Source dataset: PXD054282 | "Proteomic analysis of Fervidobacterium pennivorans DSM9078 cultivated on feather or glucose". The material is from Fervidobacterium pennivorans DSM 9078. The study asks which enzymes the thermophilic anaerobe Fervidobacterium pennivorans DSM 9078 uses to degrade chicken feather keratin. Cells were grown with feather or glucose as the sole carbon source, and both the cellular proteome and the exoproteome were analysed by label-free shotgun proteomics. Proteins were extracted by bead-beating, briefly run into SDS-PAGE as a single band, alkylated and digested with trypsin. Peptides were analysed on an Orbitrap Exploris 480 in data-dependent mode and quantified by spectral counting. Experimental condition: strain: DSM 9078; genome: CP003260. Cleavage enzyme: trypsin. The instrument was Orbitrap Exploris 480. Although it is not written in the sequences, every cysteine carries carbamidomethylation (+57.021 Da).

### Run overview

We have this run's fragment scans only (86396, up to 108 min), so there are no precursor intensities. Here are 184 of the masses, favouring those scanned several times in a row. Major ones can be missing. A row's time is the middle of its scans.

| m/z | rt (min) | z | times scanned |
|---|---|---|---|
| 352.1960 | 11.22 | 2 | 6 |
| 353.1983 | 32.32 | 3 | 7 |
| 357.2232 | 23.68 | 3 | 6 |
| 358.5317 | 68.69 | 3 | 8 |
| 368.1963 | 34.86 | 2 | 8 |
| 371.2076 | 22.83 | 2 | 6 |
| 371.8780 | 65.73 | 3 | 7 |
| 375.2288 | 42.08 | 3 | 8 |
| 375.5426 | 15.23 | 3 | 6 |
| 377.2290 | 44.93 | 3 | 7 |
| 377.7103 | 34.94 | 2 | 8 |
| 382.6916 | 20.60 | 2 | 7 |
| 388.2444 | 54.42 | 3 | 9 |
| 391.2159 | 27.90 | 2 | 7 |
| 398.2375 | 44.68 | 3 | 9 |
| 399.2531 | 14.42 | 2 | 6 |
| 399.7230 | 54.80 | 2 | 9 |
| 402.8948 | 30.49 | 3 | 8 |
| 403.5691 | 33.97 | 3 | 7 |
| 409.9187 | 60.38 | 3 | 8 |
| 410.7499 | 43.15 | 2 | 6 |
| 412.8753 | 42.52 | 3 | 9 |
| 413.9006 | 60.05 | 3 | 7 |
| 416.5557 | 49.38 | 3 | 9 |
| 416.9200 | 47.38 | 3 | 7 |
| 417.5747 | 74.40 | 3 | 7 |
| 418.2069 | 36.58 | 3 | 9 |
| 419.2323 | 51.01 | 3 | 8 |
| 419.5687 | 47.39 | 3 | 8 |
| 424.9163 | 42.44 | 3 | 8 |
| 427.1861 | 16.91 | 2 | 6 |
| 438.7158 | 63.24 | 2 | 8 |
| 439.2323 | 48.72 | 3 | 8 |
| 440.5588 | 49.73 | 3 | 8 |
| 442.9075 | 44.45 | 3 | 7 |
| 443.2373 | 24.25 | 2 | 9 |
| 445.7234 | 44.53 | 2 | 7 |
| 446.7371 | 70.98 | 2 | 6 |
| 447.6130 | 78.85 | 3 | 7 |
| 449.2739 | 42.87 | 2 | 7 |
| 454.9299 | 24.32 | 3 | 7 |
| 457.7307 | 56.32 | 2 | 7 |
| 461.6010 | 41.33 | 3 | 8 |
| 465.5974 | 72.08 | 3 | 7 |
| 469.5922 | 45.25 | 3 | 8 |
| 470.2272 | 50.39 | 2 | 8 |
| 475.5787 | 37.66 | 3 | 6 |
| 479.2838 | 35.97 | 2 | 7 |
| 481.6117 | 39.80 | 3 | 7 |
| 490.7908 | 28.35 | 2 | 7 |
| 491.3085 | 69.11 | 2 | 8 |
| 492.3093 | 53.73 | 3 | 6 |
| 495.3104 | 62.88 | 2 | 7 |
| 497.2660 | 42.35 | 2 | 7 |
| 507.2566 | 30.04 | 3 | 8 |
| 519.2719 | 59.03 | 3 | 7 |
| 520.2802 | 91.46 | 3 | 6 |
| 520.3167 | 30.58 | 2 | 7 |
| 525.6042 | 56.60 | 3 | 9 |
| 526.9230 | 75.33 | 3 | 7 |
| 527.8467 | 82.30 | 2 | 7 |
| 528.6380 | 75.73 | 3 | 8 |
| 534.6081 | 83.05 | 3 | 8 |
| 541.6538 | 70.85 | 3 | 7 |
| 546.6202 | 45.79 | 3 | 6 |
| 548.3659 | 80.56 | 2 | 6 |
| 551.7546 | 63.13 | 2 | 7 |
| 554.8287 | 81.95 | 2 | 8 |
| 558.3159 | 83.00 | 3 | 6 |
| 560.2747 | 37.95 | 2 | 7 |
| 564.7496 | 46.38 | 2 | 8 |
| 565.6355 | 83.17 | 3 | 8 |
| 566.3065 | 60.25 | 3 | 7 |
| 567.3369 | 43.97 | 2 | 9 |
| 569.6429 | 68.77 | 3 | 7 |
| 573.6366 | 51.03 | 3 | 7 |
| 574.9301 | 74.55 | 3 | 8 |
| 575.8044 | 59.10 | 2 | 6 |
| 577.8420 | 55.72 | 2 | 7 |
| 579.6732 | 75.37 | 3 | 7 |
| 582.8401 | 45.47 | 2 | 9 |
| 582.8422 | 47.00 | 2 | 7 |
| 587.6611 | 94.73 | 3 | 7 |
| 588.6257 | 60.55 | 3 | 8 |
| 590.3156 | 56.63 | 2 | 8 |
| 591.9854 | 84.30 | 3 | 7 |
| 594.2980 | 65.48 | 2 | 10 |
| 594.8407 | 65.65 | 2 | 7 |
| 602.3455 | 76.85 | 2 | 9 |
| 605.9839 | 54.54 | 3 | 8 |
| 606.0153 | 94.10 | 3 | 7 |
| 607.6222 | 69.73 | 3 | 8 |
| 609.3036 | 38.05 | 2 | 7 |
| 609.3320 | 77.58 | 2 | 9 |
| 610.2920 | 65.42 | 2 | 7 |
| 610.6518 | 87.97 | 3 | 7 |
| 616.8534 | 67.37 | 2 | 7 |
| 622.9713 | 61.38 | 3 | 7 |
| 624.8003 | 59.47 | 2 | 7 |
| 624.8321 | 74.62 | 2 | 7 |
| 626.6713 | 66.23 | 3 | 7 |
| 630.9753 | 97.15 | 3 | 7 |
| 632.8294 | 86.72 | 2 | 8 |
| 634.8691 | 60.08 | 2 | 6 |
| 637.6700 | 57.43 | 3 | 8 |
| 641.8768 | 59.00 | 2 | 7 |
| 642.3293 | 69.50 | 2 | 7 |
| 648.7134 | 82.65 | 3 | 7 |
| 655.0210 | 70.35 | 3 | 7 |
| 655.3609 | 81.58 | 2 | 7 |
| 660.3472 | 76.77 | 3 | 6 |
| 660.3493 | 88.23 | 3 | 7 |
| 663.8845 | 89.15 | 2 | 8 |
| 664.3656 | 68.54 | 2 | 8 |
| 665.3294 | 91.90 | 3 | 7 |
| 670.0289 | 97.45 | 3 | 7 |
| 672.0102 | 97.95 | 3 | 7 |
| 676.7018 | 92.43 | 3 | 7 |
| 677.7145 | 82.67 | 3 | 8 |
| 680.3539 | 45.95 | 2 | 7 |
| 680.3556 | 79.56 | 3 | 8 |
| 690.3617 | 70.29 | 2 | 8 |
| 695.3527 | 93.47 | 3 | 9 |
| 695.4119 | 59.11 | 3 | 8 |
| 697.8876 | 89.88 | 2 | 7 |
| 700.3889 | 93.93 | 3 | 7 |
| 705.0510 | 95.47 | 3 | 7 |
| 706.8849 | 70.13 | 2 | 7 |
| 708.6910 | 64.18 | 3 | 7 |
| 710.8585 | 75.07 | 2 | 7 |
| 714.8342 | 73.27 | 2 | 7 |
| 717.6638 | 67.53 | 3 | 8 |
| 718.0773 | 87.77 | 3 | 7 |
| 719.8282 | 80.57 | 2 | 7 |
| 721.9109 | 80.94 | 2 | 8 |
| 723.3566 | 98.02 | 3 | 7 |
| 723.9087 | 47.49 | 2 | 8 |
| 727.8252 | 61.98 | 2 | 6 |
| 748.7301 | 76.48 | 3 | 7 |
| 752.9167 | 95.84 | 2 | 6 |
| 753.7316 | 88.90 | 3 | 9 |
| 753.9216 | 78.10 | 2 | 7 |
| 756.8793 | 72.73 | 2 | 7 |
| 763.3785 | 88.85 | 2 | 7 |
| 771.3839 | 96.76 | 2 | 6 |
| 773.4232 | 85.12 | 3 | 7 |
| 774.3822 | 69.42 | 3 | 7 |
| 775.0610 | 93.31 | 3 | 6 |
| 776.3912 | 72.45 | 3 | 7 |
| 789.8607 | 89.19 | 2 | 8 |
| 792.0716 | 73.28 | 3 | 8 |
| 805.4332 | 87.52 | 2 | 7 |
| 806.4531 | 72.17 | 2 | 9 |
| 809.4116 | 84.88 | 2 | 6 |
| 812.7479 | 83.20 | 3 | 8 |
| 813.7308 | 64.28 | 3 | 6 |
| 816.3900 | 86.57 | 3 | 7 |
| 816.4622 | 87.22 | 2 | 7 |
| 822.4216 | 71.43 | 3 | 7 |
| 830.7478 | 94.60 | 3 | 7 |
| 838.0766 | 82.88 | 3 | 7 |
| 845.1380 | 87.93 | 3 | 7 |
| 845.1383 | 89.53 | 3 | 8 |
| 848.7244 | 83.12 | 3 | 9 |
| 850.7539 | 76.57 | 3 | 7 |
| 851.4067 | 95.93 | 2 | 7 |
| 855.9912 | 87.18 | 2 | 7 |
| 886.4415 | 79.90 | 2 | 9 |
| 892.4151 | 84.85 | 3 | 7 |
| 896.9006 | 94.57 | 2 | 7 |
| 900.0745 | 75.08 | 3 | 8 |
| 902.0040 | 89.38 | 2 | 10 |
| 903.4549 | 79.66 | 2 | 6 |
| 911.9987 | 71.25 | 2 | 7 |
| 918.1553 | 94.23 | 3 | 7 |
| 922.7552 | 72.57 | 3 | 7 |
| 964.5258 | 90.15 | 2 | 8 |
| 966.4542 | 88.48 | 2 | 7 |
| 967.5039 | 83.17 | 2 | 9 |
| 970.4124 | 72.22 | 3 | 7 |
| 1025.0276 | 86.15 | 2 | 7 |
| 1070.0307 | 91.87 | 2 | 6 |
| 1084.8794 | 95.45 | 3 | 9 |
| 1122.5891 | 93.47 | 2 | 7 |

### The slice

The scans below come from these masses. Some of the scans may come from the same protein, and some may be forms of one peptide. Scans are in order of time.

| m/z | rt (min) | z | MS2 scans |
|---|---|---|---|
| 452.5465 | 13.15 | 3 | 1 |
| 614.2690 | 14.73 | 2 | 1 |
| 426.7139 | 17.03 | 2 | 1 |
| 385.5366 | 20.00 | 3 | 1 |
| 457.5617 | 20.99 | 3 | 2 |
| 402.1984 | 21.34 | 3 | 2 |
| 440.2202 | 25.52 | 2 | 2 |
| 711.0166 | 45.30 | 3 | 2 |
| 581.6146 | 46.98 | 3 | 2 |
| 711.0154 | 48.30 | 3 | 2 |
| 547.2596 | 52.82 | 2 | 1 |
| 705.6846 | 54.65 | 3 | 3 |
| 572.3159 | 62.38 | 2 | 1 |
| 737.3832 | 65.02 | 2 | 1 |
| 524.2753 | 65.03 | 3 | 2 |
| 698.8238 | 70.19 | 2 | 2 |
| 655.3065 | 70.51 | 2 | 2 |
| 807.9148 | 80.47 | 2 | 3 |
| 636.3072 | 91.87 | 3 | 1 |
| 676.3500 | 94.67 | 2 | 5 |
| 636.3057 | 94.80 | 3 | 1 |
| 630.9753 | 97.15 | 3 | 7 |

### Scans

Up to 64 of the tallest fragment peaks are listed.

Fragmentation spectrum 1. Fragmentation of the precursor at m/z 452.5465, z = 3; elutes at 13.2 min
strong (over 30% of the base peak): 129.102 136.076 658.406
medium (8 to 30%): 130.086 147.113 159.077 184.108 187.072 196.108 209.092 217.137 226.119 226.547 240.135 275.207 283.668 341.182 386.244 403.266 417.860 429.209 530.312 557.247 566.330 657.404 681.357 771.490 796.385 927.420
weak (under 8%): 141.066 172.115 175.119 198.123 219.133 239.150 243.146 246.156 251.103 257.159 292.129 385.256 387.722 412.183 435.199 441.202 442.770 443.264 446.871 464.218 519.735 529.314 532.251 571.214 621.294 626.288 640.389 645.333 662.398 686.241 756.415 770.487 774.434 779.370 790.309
Hits: {"NKGEMDDYQKK": "99%"}
Protein: ABC-type sugar transport system, periplasmic component (Ferpe_0452, H9UAP9)
Fragment annotation: 129.10 = y1-H2O | 130.09 = y1-NH3 | 136.08 = imm. Y | 147.11 = y1 | 226.12 = b2-NH3 | 243.15 = b2 | 275.21 = y2 | 283.67 = y4²⁺ | 341.18 = y5²⁺ | 385.26 = y3-H2O | 403.27 = y3 | 412.18 = b4-NH3 | 429.21 = b4 | 446.87 = precursor-NH3³⁺ | 464.22 = y7²⁺ | 519.74 = y8-H2O²⁺ | 557.25 = y9²⁺ | 566.33 = y4 | 621.29 = y10²⁺ | 681.36 = y5 | 790.31 = b7 | 796.39 = y6 | 927.42 = y7

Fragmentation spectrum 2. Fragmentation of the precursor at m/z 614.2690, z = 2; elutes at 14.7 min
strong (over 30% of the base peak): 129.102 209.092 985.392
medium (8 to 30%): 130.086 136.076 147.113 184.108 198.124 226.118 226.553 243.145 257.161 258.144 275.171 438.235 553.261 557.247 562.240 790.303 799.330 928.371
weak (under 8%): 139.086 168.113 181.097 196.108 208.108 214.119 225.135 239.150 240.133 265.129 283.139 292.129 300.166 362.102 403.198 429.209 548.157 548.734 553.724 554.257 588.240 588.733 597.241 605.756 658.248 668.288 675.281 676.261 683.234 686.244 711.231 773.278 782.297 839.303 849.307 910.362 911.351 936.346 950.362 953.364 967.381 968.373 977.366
Compared with scan 1, this peptide measures about 128.09 Da lighter. Shared peaks include scan 1's b2, b4, b7 and y1. Shifted by that mass: that scan's y3 to 275.17 (y2 here), y4 to 438.24 (y3 here), y5 to 553.26 (y4 here), y6 to 668.29 (y5 here), y7 to 799.33 (y6 here).
Hits: {"NKGEMDDYQK": "99%"}
Protein: ABC-type sugar transport system, periplasmic component (Ferpe_0452, H9UAP9)
Fragment annotation: 129.10 = y1-H2O | 130.09 = y1-NH3 | 136.08 = imm. Y | 147.11 = y1 | 225.14 = b2-H2O | 226.12 = b2-NH3 | 243.15 = b2 | 257.16 = y2-H2O | 258.14 = y2-NH3 | 275.17 = y2 | 283.14 = b3-NH3 | 292.13 = internal-YQ | 300.17 = b3 | 362.10 = internal-MDD | 429.21 = b4 | 438.24 = y3 | 548.73 = y9-NH3²⁺ | 553.26 = y4 | 557.25 = y9²⁺ | 605.76 = precursor-NH3²⁺ | 658.25 = b6-NH3 | 668.29 = y5 | 675.28 = b6 | 773.28 = b7-NH3 | 782.30 = y6-NH3 | 790.30 = b7 | 799.33 = y6 | 910.36 = y7-H2O | 911.35 = y7-NH3 | 928.37 = y7 | 936.35 = b8-NH3 | 953.36 = b8 | 967.38 = y8-H2O | 968.37 = y8-NH3 | 985.39 = y8

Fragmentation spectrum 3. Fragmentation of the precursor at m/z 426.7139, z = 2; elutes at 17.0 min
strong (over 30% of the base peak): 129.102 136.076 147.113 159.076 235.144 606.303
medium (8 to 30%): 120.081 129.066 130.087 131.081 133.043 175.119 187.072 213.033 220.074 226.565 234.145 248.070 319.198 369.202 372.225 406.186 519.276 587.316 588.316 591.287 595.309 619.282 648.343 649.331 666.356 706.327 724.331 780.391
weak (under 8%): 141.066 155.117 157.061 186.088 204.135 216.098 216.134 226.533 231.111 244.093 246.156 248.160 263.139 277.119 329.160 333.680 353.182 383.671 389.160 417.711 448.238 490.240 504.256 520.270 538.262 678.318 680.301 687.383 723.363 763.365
Hits: {"DAFRESK": "95%"}
Protein: ABC-type sugar transport system, periplasmic component (Ferpe_0452, H9UAP9)
Fragment annotation: 120.08 = imm. F | 129.10 = y1-H2O | 130.09 = y1-NH3 | 147.11 = y1 | 159.08 = a2 | 187.07 = b2 | 216.13 = y2-H2O | 234.15 = y2 | 333.68 = y5²⁺ | 369.20 = y6²⁺ | 417.71 = precursor-H2O²⁺ | 490.24 = b4 | 504.26 = internal-AFRE | 591.29 = a5 | 619.28 = b5 | 648.34 = y5-H2O | 649.33 = y5-NH3 | 666.36 = y5

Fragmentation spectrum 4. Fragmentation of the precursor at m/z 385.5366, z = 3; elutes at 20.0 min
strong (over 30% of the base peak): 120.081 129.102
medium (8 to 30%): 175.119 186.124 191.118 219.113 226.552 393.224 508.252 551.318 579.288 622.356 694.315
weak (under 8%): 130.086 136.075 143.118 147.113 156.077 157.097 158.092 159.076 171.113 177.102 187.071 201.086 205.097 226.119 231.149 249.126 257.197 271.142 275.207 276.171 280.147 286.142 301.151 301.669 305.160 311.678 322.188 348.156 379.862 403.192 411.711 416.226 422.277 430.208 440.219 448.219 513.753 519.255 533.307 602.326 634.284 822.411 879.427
Hits: {"KFGKDADAFR": "99%"}
Protein: ABC-type sugar transport system, periplasmic component (Ferpe_0452, H9UAP9)
Fragment annotation: 120.08 = imm. F | 158.09 = y1-NH3 | 159.08 = internal-DA-CO | 175.12 = y1 | 177.10 = internal-FG-CO | 186.12 = internal-GK | 187.07 = internal-DA | 191.12 = internal-AF-CO | 205.10 = internal-FG | 219.11 = internal-AF | 231.15 = b4²⁺ | 276.17 = b2 | 280.15 = b5-NH3²⁺ | 301.15 = internal-GKD | 305.16 = y2-NH3 | 322.19 = y2 | 379.86 = precursor-NH3³⁺ | 393.22 = y3 | 403.19 = y7-NH3²⁺ | 411.71 = y7²⁺ | 440.22 = y8²⁺ | 448.22 = internal-FGKD | 508.25 = y4 | 513.75 = y9²⁺ | 579.29 = y5 | 694.32 = y6 | 822.41 = y7 | 879.43 = y8

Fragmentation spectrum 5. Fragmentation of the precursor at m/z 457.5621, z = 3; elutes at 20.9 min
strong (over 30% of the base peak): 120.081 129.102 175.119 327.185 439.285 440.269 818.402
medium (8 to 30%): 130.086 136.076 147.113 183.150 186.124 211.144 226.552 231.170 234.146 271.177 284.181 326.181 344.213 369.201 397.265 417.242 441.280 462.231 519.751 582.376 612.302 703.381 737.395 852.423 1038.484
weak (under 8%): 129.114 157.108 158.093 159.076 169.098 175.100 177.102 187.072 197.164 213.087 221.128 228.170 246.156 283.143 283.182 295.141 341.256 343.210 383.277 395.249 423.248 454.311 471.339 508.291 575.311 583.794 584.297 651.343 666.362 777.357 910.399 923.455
Relative to scan 3, this peptide measures about 518.25 Da heavier. Recurring here: scan 3's y1, y2, y5 and y6²⁺.
Hits: {"FGKDADAFRESK": "99%"}
Protein: ABC-type sugar transport system, periplasmic component (Ferpe_0452, H9UAP9)
Fragment annotation: 120.08 = imm. F | 129.10 = y1-H2O | 129.11 = imm. R | 130.09 = y1-NH3 | 147.11 = y1 | 158.09 = b3-H2O²⁺ | 177.10 = a2 | 234.15 = y2 | 369.20 = y6²⁺ | 462.23 = y8²⁺ | 519.75 = y9²⁺ | 583.79 = y10²⁺ | 584.30 = y10²⁺ iso1 | 612.30 = y11²⁺ | 666.36 = y5 | 737.40 = y6 | 852.42 = y7 | 923.46 = y8 | 1038.48 = y9
Another precursor seems to contribute: RIIAQHNLNYK/3 at m/z 457.26, with 383.28 = b3 | 454.31 = b4 | 582.38 = b5 | 651.34 = y5

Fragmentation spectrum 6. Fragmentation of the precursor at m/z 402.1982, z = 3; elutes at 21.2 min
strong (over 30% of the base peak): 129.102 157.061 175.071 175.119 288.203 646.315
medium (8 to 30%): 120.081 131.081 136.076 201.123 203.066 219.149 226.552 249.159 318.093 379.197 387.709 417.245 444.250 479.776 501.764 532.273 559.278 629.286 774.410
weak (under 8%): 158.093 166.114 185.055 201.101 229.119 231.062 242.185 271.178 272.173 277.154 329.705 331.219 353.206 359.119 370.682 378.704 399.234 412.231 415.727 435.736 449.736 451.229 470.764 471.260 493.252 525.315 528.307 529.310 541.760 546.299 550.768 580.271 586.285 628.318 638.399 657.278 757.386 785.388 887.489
Hits: {"SDDLKNDELR": "99%"}
Protein: ABC-type sugar transport system, periplasmic component (Ferpe_0452, H9UAP9)
Fragment annotation: 158.09 = y1-NH3 | 175.07 = a2 | 175.12 = y1 | 185.06 = b2-H2O | 201.12 = internal-DL-CO | 203.07 = b2 | 229.12 = internal-DL | 231.06 = internal-DD | 242.19 = internal-LK | 271.18 = y2-NH3 | 288.20 = y2 | 318.09 = b3 | 359.12 = internal-NDE | 378.70 = y6-H2O²⁺ | 379.20 = y6-NH3²⁺ | 387.71 = y6²⁺ | 399.23 = y3-H2O | 417.25 = y3 | 435.74 = y7-NH3²⁺ | 444.25 = y7²⁺ | 493.25 = y8-NH3²⁺ | 501.76 = y8²⁺ | 532.27 = y4 | 550.77 = y9-NH3²⁺ | 559.28 = b5 | 629.29 = y5-NH3 | 646.32 = y5 | 757.39 = y6-NH3 | 774.41 = y6 | 887.49 = y7

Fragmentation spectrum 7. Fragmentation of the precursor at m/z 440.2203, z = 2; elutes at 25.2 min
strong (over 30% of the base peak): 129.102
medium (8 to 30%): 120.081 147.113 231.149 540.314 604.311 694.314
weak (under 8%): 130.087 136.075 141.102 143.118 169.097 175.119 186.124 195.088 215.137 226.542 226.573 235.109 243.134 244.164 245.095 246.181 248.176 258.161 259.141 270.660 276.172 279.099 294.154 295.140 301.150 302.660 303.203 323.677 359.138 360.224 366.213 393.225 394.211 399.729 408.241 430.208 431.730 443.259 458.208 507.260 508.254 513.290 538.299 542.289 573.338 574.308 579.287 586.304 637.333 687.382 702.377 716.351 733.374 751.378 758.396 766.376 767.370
Compared with scan 4, the neutral mass is about 275.16 Da lighter. Recurring here: scan 4's y1, y3, y4, y5 and y6.
Hits: {"GKDADAFR": "99%"}
Protein: ABC-type sugar transport system, periplasmic component (Ferpe_0452, H9UAP9)
Fragment annotation: 120.08 = imm. F | 169.10 = b2-NH3 | 175.12 = y1 | 186.12 = b2 | 301.15 = b3 | 393.23 = y3 | 508.25 = y4 | 579.29 = y5 | 694.31 = y6

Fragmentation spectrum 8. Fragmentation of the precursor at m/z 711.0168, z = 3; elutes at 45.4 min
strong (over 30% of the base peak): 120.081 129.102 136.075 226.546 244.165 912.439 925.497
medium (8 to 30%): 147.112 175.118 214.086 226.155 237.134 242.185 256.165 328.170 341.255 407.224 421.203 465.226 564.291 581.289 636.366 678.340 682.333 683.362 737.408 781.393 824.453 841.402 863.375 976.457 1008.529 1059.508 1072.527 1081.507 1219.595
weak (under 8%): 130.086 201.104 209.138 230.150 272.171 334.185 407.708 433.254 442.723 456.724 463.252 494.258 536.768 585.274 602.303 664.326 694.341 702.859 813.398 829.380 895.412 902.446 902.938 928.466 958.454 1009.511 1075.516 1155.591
Hits: {"MPVHVNYAFM[Oxidation]TSTTKYPK": "99%"}
Protein: ABC-type sugar transport system, periplasmic component (Ferpe_0452, H9UAP9)
Fragment annotation: 120.08 = imm. F | 129.10 = y1-H2O | 130.09 = y1-NH3 | 136.08 = imm. Y | 147.11 = y1 | 201.10 = a2 | 209.14 = internal-VH-CO | 226.16 = y2-H2O | 230.15 = internal-TK | 237.13 = internal-VH | 244.17 = y2 | 328.17 = b3 | 334.19 = internal-PVH | 407.22 = y3 | 421.20 = b7²⁺ | 433.25 = internal-PVHV | 456.72 = b8²⁺ | 463.25 = y8²⁺ | 465.23 = b4 | 494.26 = internal-TTKY | 536.77 = y9²⁺ | 564.29 = b5 | 636.37 = y5 | 678.34 = b6 | 737.41 = y6 | 824.45 = y7 | 841.40 = b7 | 895.41 = b8-NH3 | 902.45 = y15²⁺ | 912.44 = b8 | 925.50 = y8 | 1008.53 = y9-CH4SO | 1059.51 = b9 | 1072.53 = y9 | 1219.60 = y10

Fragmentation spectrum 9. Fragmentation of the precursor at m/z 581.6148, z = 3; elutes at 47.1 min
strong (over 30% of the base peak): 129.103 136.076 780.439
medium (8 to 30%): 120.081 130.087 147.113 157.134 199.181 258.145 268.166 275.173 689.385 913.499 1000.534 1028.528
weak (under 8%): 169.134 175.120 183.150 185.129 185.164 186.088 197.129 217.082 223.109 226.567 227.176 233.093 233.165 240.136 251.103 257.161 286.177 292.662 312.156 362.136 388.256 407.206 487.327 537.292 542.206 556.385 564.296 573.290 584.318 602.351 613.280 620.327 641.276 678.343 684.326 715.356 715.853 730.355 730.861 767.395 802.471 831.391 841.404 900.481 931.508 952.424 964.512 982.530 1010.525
Relative to scan 8, this peptide measures about 388.21 Da lighter. Recurring here: scan 8's b5, b6, b7 and y1. Shifted by that mass: that scan's y8 to 537.29 (y5 here), y9 to 684.33 (y6 here), y10 to 831.39 (y7 here).
Hits: {"MPVHVNYAFM[Oxidation]TSTTK": "99%"}
Protein: ABC-type sugar transport system, periplasmic component (Ferpe_0452, H9UAP9)
Fragment annotation: 120.08 = imm. F | 129.10 = y1-H2O | 130.09 = y1-NH3 | 136.08 = imm. Y | 147.11 = y1 | 537.29 = y5 | 564.30 = b5 | 620.33 = y6-CH4SO | 678.34 = b6 | 684.33 = y6 | 767.40 = y7-CH4SO | 831.39 = y7 | 841.40 = b7

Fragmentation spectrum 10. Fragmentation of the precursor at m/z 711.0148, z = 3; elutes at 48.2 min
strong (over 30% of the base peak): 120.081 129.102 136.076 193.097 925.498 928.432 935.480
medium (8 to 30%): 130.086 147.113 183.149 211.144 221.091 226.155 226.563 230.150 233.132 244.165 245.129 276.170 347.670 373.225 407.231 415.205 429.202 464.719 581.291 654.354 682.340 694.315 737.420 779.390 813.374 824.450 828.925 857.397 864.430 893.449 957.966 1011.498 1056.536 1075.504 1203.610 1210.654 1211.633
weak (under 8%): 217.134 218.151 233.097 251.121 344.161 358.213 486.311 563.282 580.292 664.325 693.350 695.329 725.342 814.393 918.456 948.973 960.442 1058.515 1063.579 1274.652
Same precursor as scan 8, but 3 min later. A modification may sit on another residue here, which would move the fragments between the two sites. The peaks in common include scan 8's y1, y2, y3, y6, y7 and y8.
Hits: {"M[Oxidation]PVHVNYAFMTSTTKYPK": "99%"}
Protein: ABC-type sugar transport system, periplasmic component (Ferpe_0452, H9UAP9)
Fragment annotation: 120.08 = imm. F | 129.10 = y1-H2O | 130.09 = y1-NH3 | 136.08 = imm. Y | 147.11 = y1 | 226.16 = y2-H2O | 230.15 = internal-TK | 233.10 = internal-MT | 244.17 = y2 | 344.16 = b3 | 347.67 = b6²⁺ | 407.23 = y3 | 429.20 = b7²⁺ | 464.72 = b8²⁺ | 580.29 = b5 | 737.42 = y6 | 824.45 = y7 | 857.40 = b7 | 864.43 = b8-CH4SO | 925.50 = y8 | 928.43 = b8 | 1011.50 = b9-CH4SO | 1056.54 = y9 | 1075.50 = b9 | 1203.61 = y10 | 1274.65 = y11

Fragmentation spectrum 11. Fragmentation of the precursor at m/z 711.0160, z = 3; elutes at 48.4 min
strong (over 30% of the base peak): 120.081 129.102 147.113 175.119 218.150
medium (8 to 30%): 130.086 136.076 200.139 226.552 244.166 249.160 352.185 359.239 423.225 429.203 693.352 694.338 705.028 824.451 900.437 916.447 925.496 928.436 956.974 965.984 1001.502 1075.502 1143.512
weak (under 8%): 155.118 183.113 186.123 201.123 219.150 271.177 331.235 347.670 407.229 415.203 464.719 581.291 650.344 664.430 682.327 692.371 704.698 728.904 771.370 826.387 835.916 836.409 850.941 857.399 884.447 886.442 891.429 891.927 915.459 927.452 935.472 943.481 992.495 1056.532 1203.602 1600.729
The same precursor as scan 8, but 3 min later. A modification may sit on another residue here, which would move the fragments between the two sites. Shared peaks include that scan's y1, y2, y3, y7 and y8.
Hits: {"M[Oxidation]PVHVNYAFMTSTTKYPK": "99%"}
Protein: ABC-type sugar transport system, periplasmic component (Ferpe_0452, H9UAP9)
Fragment annotation: 120.08 = imm. F | 129.10 = y1-H2O | 130.09 = y1-NH3 | 136.08 = imm. Y | 147.11 = y1 | 244.17 = y2 | 347.67 = b6²⁺ | 407.23 = y3 | 429.20 = b7²⁺ | 464.72 = b8²⁺ | 694.34 = b6 | 824.45 = y7 | 857.40 = b7 | 900.44 = a8 | 925.50 = y8 | 928.44 = b8 | 935.47 = y16-NH3²⁺ | 992.50 = y17²⁺ | 1056.53 = y9 | 1075.50 = b9 | 1203.60 = y10

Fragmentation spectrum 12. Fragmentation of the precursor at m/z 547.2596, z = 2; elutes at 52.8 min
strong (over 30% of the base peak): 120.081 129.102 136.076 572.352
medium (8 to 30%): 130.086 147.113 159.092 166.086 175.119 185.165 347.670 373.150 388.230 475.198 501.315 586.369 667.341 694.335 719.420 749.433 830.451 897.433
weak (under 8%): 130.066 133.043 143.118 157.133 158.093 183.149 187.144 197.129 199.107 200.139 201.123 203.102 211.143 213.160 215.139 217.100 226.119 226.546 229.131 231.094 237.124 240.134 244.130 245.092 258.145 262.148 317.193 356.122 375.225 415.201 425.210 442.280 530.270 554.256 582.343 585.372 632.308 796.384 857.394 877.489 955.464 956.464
Hits: no reliable match

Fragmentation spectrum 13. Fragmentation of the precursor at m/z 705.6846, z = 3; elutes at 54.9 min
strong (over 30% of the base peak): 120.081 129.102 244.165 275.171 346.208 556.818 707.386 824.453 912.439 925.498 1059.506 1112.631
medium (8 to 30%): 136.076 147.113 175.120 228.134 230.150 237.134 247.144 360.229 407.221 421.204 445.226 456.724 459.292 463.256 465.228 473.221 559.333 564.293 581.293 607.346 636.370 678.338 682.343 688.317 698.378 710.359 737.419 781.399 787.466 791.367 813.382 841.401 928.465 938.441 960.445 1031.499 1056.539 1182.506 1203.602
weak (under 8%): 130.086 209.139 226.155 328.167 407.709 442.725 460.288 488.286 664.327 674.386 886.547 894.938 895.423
Against scan 10, this peptide measures about 15.99 Da lighter. Shared peaks include scan 10's y1, y2, y6, y7, y8, y9 and y10. Moved by the same mass, divided by the ion's charge: that scan's b3 to 328.17, b5 to 564.29, b7 to 841.40, b7²⁺ to 421.20, b8 to 912.44.
Hits: {"MPVHVNYAFMTSTTKYPK": "99%"}
Protein: ABC-type sugar transport system, periplasmic component (Ferpe_0452, H9UAP9)
Fragment annotation: 120.08 = imm. F | 129.10 = y1-H2O | 130.09 = y1-NH3 | 136.08 = imm. Y | 147.11 = y1 | 209.14 = internal-VH-CO | 226.16 = y2-H2O | 230.15 = internal-TK | 237.13 = internal-VH | 244.17 = y2 | 328.17 = b3 | 421.20 = b7²⁺ | 456.72 = b8²⁺ | 463.26 = y8²⁺ | 465.23 = b4 | 564.29 = b5 | 636.37 = y5 | 678.34 = b6 | 710.36 = y12-H2O²⁺ | 737.42 = y6 | 824.45 = y7 | 841.40 = b7 | 912.44 = b8 | 925.50 = y8 | 1056.54 = y9 | 1059.51 = b9 | 1203.60 = y10

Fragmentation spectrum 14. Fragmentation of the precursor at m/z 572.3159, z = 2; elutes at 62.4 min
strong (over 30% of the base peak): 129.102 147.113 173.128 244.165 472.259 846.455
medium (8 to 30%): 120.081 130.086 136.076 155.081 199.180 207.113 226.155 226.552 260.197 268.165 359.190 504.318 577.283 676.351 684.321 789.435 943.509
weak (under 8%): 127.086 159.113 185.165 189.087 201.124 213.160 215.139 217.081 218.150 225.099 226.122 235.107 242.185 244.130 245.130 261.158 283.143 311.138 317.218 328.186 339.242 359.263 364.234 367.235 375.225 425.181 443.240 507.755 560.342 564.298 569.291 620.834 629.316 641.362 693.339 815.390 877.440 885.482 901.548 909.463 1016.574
Hits: {"SIPGLVSDDLK": "99%"}
Protein: ABC-type sugar transport system, periplasmic component (Ferpe_0452, H9UAP9)
Fragment annotation: 129.10 = y1-H2O | 130.09 = y1-NH3 | 147.11 = y1 | 173.13 = a2 | 201.12 = b2 | 242.19 = y2-H2O | 260.20 = y2 | 268.17 = internal-IPG | 367.24 = internal-PGLV | 375.23 = y3 | 472.26 = y9²⁺ | 569.29 = internal-PGLVSD | 577.28 = y5 | 676.35 = y6 | 789.44 = y7 | 846.46 = y8 | 943.51 = y9

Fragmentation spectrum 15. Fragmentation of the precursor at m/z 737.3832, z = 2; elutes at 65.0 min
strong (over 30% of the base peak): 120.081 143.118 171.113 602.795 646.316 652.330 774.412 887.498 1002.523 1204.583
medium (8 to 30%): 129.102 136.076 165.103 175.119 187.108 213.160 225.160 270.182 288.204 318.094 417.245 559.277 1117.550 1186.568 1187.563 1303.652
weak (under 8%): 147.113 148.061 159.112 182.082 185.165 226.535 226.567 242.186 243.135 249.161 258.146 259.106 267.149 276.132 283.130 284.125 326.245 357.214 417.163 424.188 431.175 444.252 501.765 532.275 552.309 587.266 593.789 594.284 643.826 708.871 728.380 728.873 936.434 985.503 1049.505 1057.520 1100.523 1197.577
Against scan 6, the neutral mass is about 269.18 Da heavier. Recurring here: scan 6's y2, y3, y4, y5, y6, y7, y7²⁺ and y8²⁺. Shifted by that mass: scan 6's b3 to 587.27 (b6 here).
Hits: {"GLVSDDLKNDELR": "99%"}
Protein: ABC-type sugar transport system, periplasmic component (Ferpe_0452, H9UAP9)
Fragment annotation: 143.12 = a2 | 159.11 = internal-VS-CO | 171.11 = b2 | 175.12 = y1 | 185.17 = internal-LV-CO | 187.11 = internal-VS | 213.16 = internal-LV | 242.19 = a3 | 243.14 = internal-EL | 270.18 = b3 | 288.20 = y2 | 318.09 = internal-SDD | 357.21 = b4 | 417.16 = internal-VSDD | 417.25 = y3 | 431.18 = internal-SDDL | 444.25 = y7²⁺ | 501.77 = y8²⁺ | 532.28 = y4 | 559.28 = y9²⁺ | 587.27 = b6 | 593.79 = b11²⁺ | 594.28 = y10-NH3²⁺ | 602.80 = y10²⁺ | 646.32 = y5 | 652.33 = y11²⁺ | 708.87 = y12²⁺ | 728.38 = precursor-H2O²⁺ | 728.87 = precursor-NH3²⁺ | 774.41 = y6 | 887.50 = y7 | 985.50 = y8-NH3 | 1002.52 = y8 | 1057.52 = b10 | 1100.52 = y9-NH3 | 1117.55 = y9 | 1186.57 = b11 | 1187.56 = y10-NH3 | 1204.58 = y10 | 1303.65 = y11

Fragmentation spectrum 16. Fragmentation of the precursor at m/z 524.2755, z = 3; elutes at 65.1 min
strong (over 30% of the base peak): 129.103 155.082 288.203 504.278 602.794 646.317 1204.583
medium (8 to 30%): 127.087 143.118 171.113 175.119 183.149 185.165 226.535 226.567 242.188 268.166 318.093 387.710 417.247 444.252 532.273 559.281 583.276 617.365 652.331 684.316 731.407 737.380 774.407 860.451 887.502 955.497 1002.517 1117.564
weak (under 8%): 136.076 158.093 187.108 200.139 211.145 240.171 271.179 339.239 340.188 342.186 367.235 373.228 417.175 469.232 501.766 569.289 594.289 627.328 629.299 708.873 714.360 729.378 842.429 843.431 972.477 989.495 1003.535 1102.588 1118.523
Compared with scan 15, this peptide measures about 97.05 Da heavier. Recurring here: that scan's y7²⁺, y8, y8²⁺, y9²⁺, y10, y10²⁺, y11²⁺ and y12²⁺. Moved by the same mass: scan 15's b2 to 268.17 (b3 here), b3 to 367.24 (b4 here), b6 to 684.32 (b7 here).
Hits: {"PGLVSDDLKNDELR": "99%"}
Protein: ABC-type sugar transport system, periplasmic component (Ferpe_0452, H9UAP9)
Fragment annotation: 127.09 = a2 | 143.12 = internal-GL-CO | 155.08 = b2 | 158.09 = y1-NH3 | 171.11 = internal-GL | 175.12 = y1 | 187.11 = internal-VS | 240.17 = a3 | 242.19 = internal-LK | 268.17 = b3 | 271.18 = y2-NH3 | 288.20 = y2 | 318.09 = internal-SDD | 339.24 = a4 | 367.24 = b4 | 387.71 = y6²⁺ | 417.25 = y3 | 444.25 = y7²⁺ | 501.77 = y8²⁺ | 532.27 = y4 | 559.28 = y9²⁺ | 569.29 = b6 | 602.79 = y10²⁺ | 646.32 = y5 | 652.33 = y11²⁺ | 684.32 = b7 | 708.87 = y12²⁺ | 737.38 = y13²⁺ | 774.41 = y6 | 887.50 = y7 | 1002.52 = y8 | 1204.58 = y10

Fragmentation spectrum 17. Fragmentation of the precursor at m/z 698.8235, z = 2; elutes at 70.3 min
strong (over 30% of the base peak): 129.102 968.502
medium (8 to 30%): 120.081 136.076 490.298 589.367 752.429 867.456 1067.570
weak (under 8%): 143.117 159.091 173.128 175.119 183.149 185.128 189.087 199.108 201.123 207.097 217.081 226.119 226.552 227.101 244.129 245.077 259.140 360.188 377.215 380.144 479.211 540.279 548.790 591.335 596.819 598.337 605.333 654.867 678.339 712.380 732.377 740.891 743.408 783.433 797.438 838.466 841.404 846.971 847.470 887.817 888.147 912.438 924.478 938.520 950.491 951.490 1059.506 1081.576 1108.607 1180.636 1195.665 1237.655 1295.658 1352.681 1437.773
Compared with scan 13, the neutral mass is about 718.40 Da lighter. Recurring here: scan 13's b6, b7, b8 and b9. Moved by the same mass: scan 13's y8 to 207.10 (y2 here).
Hits: {"MPVHVNYAFMTS": "80%"}
Protein: ABC-type sugar transport system, periplasmic component (Ferpe_0452, H9UAP9), if the peptide is right
Fragment annotation: 120.08 = imm. F | 136.08 = imm. Y | 189.09 = y2-H2O | 207.10 = y2 | 678.34 = b6 | 841.40 = b7 | 912.44 = b8 | 1059.51 = b9

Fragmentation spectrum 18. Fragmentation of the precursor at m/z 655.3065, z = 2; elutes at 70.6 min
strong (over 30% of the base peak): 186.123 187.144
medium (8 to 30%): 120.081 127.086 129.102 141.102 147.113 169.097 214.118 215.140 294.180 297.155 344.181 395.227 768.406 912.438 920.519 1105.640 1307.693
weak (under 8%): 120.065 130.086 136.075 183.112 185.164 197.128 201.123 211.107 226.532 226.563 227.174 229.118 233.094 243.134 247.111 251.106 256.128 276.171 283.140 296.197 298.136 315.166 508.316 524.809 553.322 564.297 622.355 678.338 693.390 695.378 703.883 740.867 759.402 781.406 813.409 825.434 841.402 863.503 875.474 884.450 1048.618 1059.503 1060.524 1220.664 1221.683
Relative to scan 13, this peptide measures about 805.43 Da lighter. Shared peaks include scan 13's b5, b6, b7, b8 and b9. Moved by the same mass: scan 13's y8 to 120.07 (y1 here), y9 to 251.11 (y2 here).
Hits: {"MPVHVNYAFMT": "90%"}
Protein: ABC-type sugar transport system, periplasmic component (Ferpe_0452, H9UAP9)
Fragment annotation: 120.07 = y1 | 120.08 = imm. F | 136.08 = imm. Y | 233.09 = y2-H2O | 251.11 = y2 | 564.30 = b5 | 678.34 = b6 | 813.41 = a7 | 841.40 = b7 | 912.44 = b8 | 1059.50 = b9

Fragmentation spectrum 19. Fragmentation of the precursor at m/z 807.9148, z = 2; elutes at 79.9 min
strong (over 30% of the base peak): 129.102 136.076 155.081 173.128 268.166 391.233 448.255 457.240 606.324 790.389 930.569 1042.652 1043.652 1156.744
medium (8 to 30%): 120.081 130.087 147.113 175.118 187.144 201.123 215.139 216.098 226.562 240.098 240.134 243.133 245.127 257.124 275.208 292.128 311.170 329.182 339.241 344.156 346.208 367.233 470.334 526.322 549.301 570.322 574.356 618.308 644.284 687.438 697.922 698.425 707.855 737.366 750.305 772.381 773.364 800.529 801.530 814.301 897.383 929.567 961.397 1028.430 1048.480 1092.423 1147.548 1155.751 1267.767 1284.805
Compared with scan 14, the neutral mass is about 471.20 Da heavier. The peaks in common include that scan's b2. Moved by the same mass, divided by the ion's charge: scan 14's y1 to 618.31 (y5 here), y5 to 1048.48 (y9 here), y6 to 1147.55 (y10 here), y9²⁺ to 707.86 (y13²⁺ here).
Hits: {"SIPGLVSDDLKNDEL": "75%"}
Protein: ABC-type sugar transport system, periplasmic component (Ferpe_0452, H9UAP9), if the peptide is right
Fragment annotation: 173.13 = a2 | 201.12 = b2 | 243.13 = y2-H2O | 618.31 = y5 | 707.86 = y13²⁺ | 1048.48 = y9 | 1147.55 = y10

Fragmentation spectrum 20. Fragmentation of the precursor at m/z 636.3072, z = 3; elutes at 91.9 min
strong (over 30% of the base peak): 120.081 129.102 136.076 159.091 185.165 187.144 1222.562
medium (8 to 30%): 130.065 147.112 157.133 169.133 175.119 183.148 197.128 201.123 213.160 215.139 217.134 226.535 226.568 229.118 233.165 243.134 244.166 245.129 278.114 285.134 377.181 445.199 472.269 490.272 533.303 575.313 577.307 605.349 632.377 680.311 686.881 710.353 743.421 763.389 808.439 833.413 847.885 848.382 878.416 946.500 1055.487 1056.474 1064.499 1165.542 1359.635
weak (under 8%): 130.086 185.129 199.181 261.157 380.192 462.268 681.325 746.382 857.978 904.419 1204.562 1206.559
Hits: {"VLMGFHGTWDWSW[Oxidation]IR": "70%"}
Protein: ABC-type sugar transport system, periplasmic component (Ferpe_0452, H9UAP9), if the peptide is right
Fragment annotation: 120.08 = imm. F | 159.09 = imm. W | 175.12 = y1 | 185.17 = a2 | 213.16 = b2 | 472.27 = y3-H2O | 490.27 = y3 | 577.31 = y4 | 680.31 = y10²⁺ | 763.39 = y5 | 847.89 = y13²⁺ | 848.38 = y13²⁺ iso1 | 878.42 = y6 | 904.42 = y14²⁺ | 1064.50 = y7 | 1165.54 = y8 | 1204.56 = y9-H2O | 1222.56 = y9 | 1359.64 = y10

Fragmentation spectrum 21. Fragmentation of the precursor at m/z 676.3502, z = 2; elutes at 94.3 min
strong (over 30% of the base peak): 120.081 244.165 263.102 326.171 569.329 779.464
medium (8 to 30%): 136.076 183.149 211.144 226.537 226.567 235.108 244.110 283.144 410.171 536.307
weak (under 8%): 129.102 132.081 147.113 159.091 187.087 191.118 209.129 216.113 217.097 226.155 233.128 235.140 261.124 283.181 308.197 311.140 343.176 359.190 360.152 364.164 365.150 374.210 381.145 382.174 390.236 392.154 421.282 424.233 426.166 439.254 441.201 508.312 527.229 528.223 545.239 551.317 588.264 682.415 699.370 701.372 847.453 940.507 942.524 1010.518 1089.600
Hits: {"FDFYPLPLDPK": "99%"}
Protein: ABC-type sugar transport system, periplasmic component (Ferpe_0452, H9UAP9)
Fragment annotation: 120.08 = imm. F | 129.10 = y1-H2O | 136.08 = imm. Y | 147.11 = y1 | 183.15 = internal-PL-CO | 211.14 = internal-PL | 226.16 = y2-H2O | 233.13 = internal-YP-CO | 235.11 = a2 | 244.17 = y2 | 261.12 = internal-YP | 263.10 = b2 | 283.14 = internal-FY-CO | 308.20 = internal-PLP | 311.14 = internal-FY | 326.17 = internal-PLD | 359.19 = y3 | 374.21 = internal-YPL | 382.17 = a3 | 390.24 = y7²⁺ | 410.17 = b3 | 421.28 = internal-PLPL | 426.17 = internal-DFY | 439.25 = internal-LPLD | 536.31 = internal-PLPLD | 551.32 = y5-H2O | 569.33 = y5 | 682.42 = y6 | 779.46 = y7 | 942.52 = y8 | 1089.60 = y9

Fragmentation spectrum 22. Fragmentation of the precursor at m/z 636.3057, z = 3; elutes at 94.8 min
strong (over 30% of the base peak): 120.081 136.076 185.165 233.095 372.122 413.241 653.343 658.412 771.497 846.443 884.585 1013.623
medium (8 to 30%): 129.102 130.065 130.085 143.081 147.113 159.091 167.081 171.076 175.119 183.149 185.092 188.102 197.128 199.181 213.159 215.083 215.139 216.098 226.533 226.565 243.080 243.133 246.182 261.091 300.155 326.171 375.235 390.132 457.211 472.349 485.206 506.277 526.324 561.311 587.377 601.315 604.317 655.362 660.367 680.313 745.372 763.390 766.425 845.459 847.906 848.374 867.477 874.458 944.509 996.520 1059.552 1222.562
Hits: {"VLMGFHGTWDW[Oxidation]SWIR": "35%"}
Protein: ABC-type sugar transport system, periplasmic component (Ferpe_0452, H9UAP9), if the peptide is right
Fragment annotation: 120.08 = imm. F | 159.09 = imm. W | 175.12 = y1 | 185.17 = a2 | 213.16 = b2 | 561.31 = y4 | 680.31 = y10²⁺ | 745.37 = y5-H2O | 763.39 = y5 | 1222.56 = y9

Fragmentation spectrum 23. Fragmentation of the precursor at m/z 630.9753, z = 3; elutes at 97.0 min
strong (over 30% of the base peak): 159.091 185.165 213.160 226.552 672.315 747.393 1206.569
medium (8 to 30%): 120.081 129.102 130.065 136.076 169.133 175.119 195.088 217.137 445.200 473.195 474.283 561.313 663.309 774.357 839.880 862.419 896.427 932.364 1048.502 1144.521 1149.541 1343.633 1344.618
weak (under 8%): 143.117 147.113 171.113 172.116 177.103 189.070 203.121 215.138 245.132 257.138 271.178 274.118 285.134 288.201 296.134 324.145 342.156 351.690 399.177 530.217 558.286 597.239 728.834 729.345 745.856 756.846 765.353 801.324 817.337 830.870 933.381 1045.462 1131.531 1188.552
Hits: {"VLMGFHGTWDWSWIR": "99%"}
Protein: ABC-type sugar transport system, periplasmic component (Ferpe_0452, H9UAP9)
Fragment annotation: 120.08 = imm. F | 159.09 = imm. W | 175.12 = y1 | 185.17 = a2 | 189.07 = internal-MG | 195.09 = internal-HG | 213.16 = b2 | 217.14 = internal-LM-CO | 245.13 = internal-LM | 257.14 = internal-FH-CO | 271.18 = y2-NH3 | 274.12 = internal-WS | 285.13 = internal-FH | 288.20 = y2 | 296.13 = internal-HGT | 342.16 = internal-GFH | 399.18 = internal-GFHG | 473.20 = internal-MGFH | 474.28 = y3 | 561.31 = y4 | 663.31 = y10-H2O²⁺ | 672.32 = y10²⁺ | 745.86 = y11²⁺ | 747.39 = y5 | 765.35 = y12-H2O²⁺ | 774.36 = y12²⁺ | 830.87 = y13-H2O²⁺ | 839.88 = y13²⁺ | 862.42 = y6 | 896.43 = y14²⁺ | 1048.50 = y7 | 1131.53 = y8-H2O | 1144.52 = b10 | 1149.54 = y8 | 1188.55 = y9-H2O | 1206.57 = y9 | 1343.63 = y10

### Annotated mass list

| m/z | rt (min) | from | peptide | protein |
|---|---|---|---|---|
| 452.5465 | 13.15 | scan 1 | NKGEMDDYQKK | ABC-type sugar transport system, periplasmic component (H9UAP9) |
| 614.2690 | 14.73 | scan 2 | NKGEMDDYQK | ABC-type sugar transport system, periplasmic component (H9UAP9) |
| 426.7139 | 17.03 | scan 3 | DAFRESK | ABC-type sugar transport system, periplasmic component (H9UAP9) |
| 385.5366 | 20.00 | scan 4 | KFGKDADAFR | ABC-type sugar transport system, periplasmic component (H9UAP9) |
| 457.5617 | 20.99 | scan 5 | FGKDADAFRESK | ABC-type sugar transport system, periplasmic component (H9UAP9) |
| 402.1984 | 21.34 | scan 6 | SDDLKNDELR | ABC-type sugar transport system, periplasmic component (H9UAP9) |
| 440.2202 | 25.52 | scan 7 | GKDADAFR | ABC-type sugar transport system, periplasmic component (H9UAP9) |
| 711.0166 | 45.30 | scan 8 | MPVHVNYAFM[Oxidation]TSTTKYPK | ABC-type sugar transport system, periplasmic component (H9UAP9) |
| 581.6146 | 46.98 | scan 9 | MPVHVNYAFM[Oxidation]TSTTK | ABC-type sugar transport system, periplasmic component (H9UAP9) |
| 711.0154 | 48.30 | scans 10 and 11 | M[Oxidation]PVHVNYAFMTSTTKYPK | ABC-type sugar transport system, periplasmic component (H9UAP9) |
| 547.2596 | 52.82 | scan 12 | unassigned | - |
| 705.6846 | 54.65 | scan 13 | MPVHVNYAFMTSTTKYPK | ABC-type sugar transport system, periplasmic component (H9UAP9) |
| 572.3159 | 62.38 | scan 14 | SIPGLVSDDLK | ABC-type sugar transport system, periplasmic component (H9UAP9) |
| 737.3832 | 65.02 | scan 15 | GLVSDDLKNDELR | ABC-type sugar transport system, periplasmic component (H9UAP9) |
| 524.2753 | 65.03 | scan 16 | PGLVSDDLKNDELR | ABC-type sugar transport system, periplasmic component (H9UAP9) |
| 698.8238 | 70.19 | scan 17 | MPVHVNYAFMTS (uncertain) | ABC-type sugar transport system, periplasmic component (H9UAP9), if the peptide is right |
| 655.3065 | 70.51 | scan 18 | MPVHVNYAFMT | ABC-type sugar transport system, periplasmic component (H9UAP9) |
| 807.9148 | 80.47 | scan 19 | SIPGLVSDDLKNDEL (uncertain) | ABC-type sugar transport system, periplasmic component (H9UAP9), if the peptide is right |
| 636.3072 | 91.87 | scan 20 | VLMGFHGTWDWSW[Oxidation]IR (uncertain) | ABC-type sugar transport system, periplasmic component (H9UAP9), if the peptide is right |
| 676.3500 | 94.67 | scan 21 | FDFYPLPLDPK | ABC-type sugar transport system, periplasmic component (H9UAP9) |
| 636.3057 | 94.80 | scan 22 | VLMGFHGTWDW[Oxidation]SWIR (only a guess) | ABC-type sugar transport system, periplasmic component (H9UAP9), if the peptide is right |
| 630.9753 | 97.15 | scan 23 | VLMGFHGTWDWSWIR | ABC-type sugar transport system, periplasmic component (H9UAP9) |

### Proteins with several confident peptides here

- Scans 1, 2, 3, 4, 5, 6, 7, 8, 9, 10, 11, 13, 14, 15, 16, 18, 21 and 23: 15 peptides of ABC-type sugar transport system, periplasmic component (Ferpe_0452, H9UAP9). These scans cover residues 225-278, 284-294 and 299-316 of its 462 residues. Scans 17, 19, 20 and 22 may belong here too.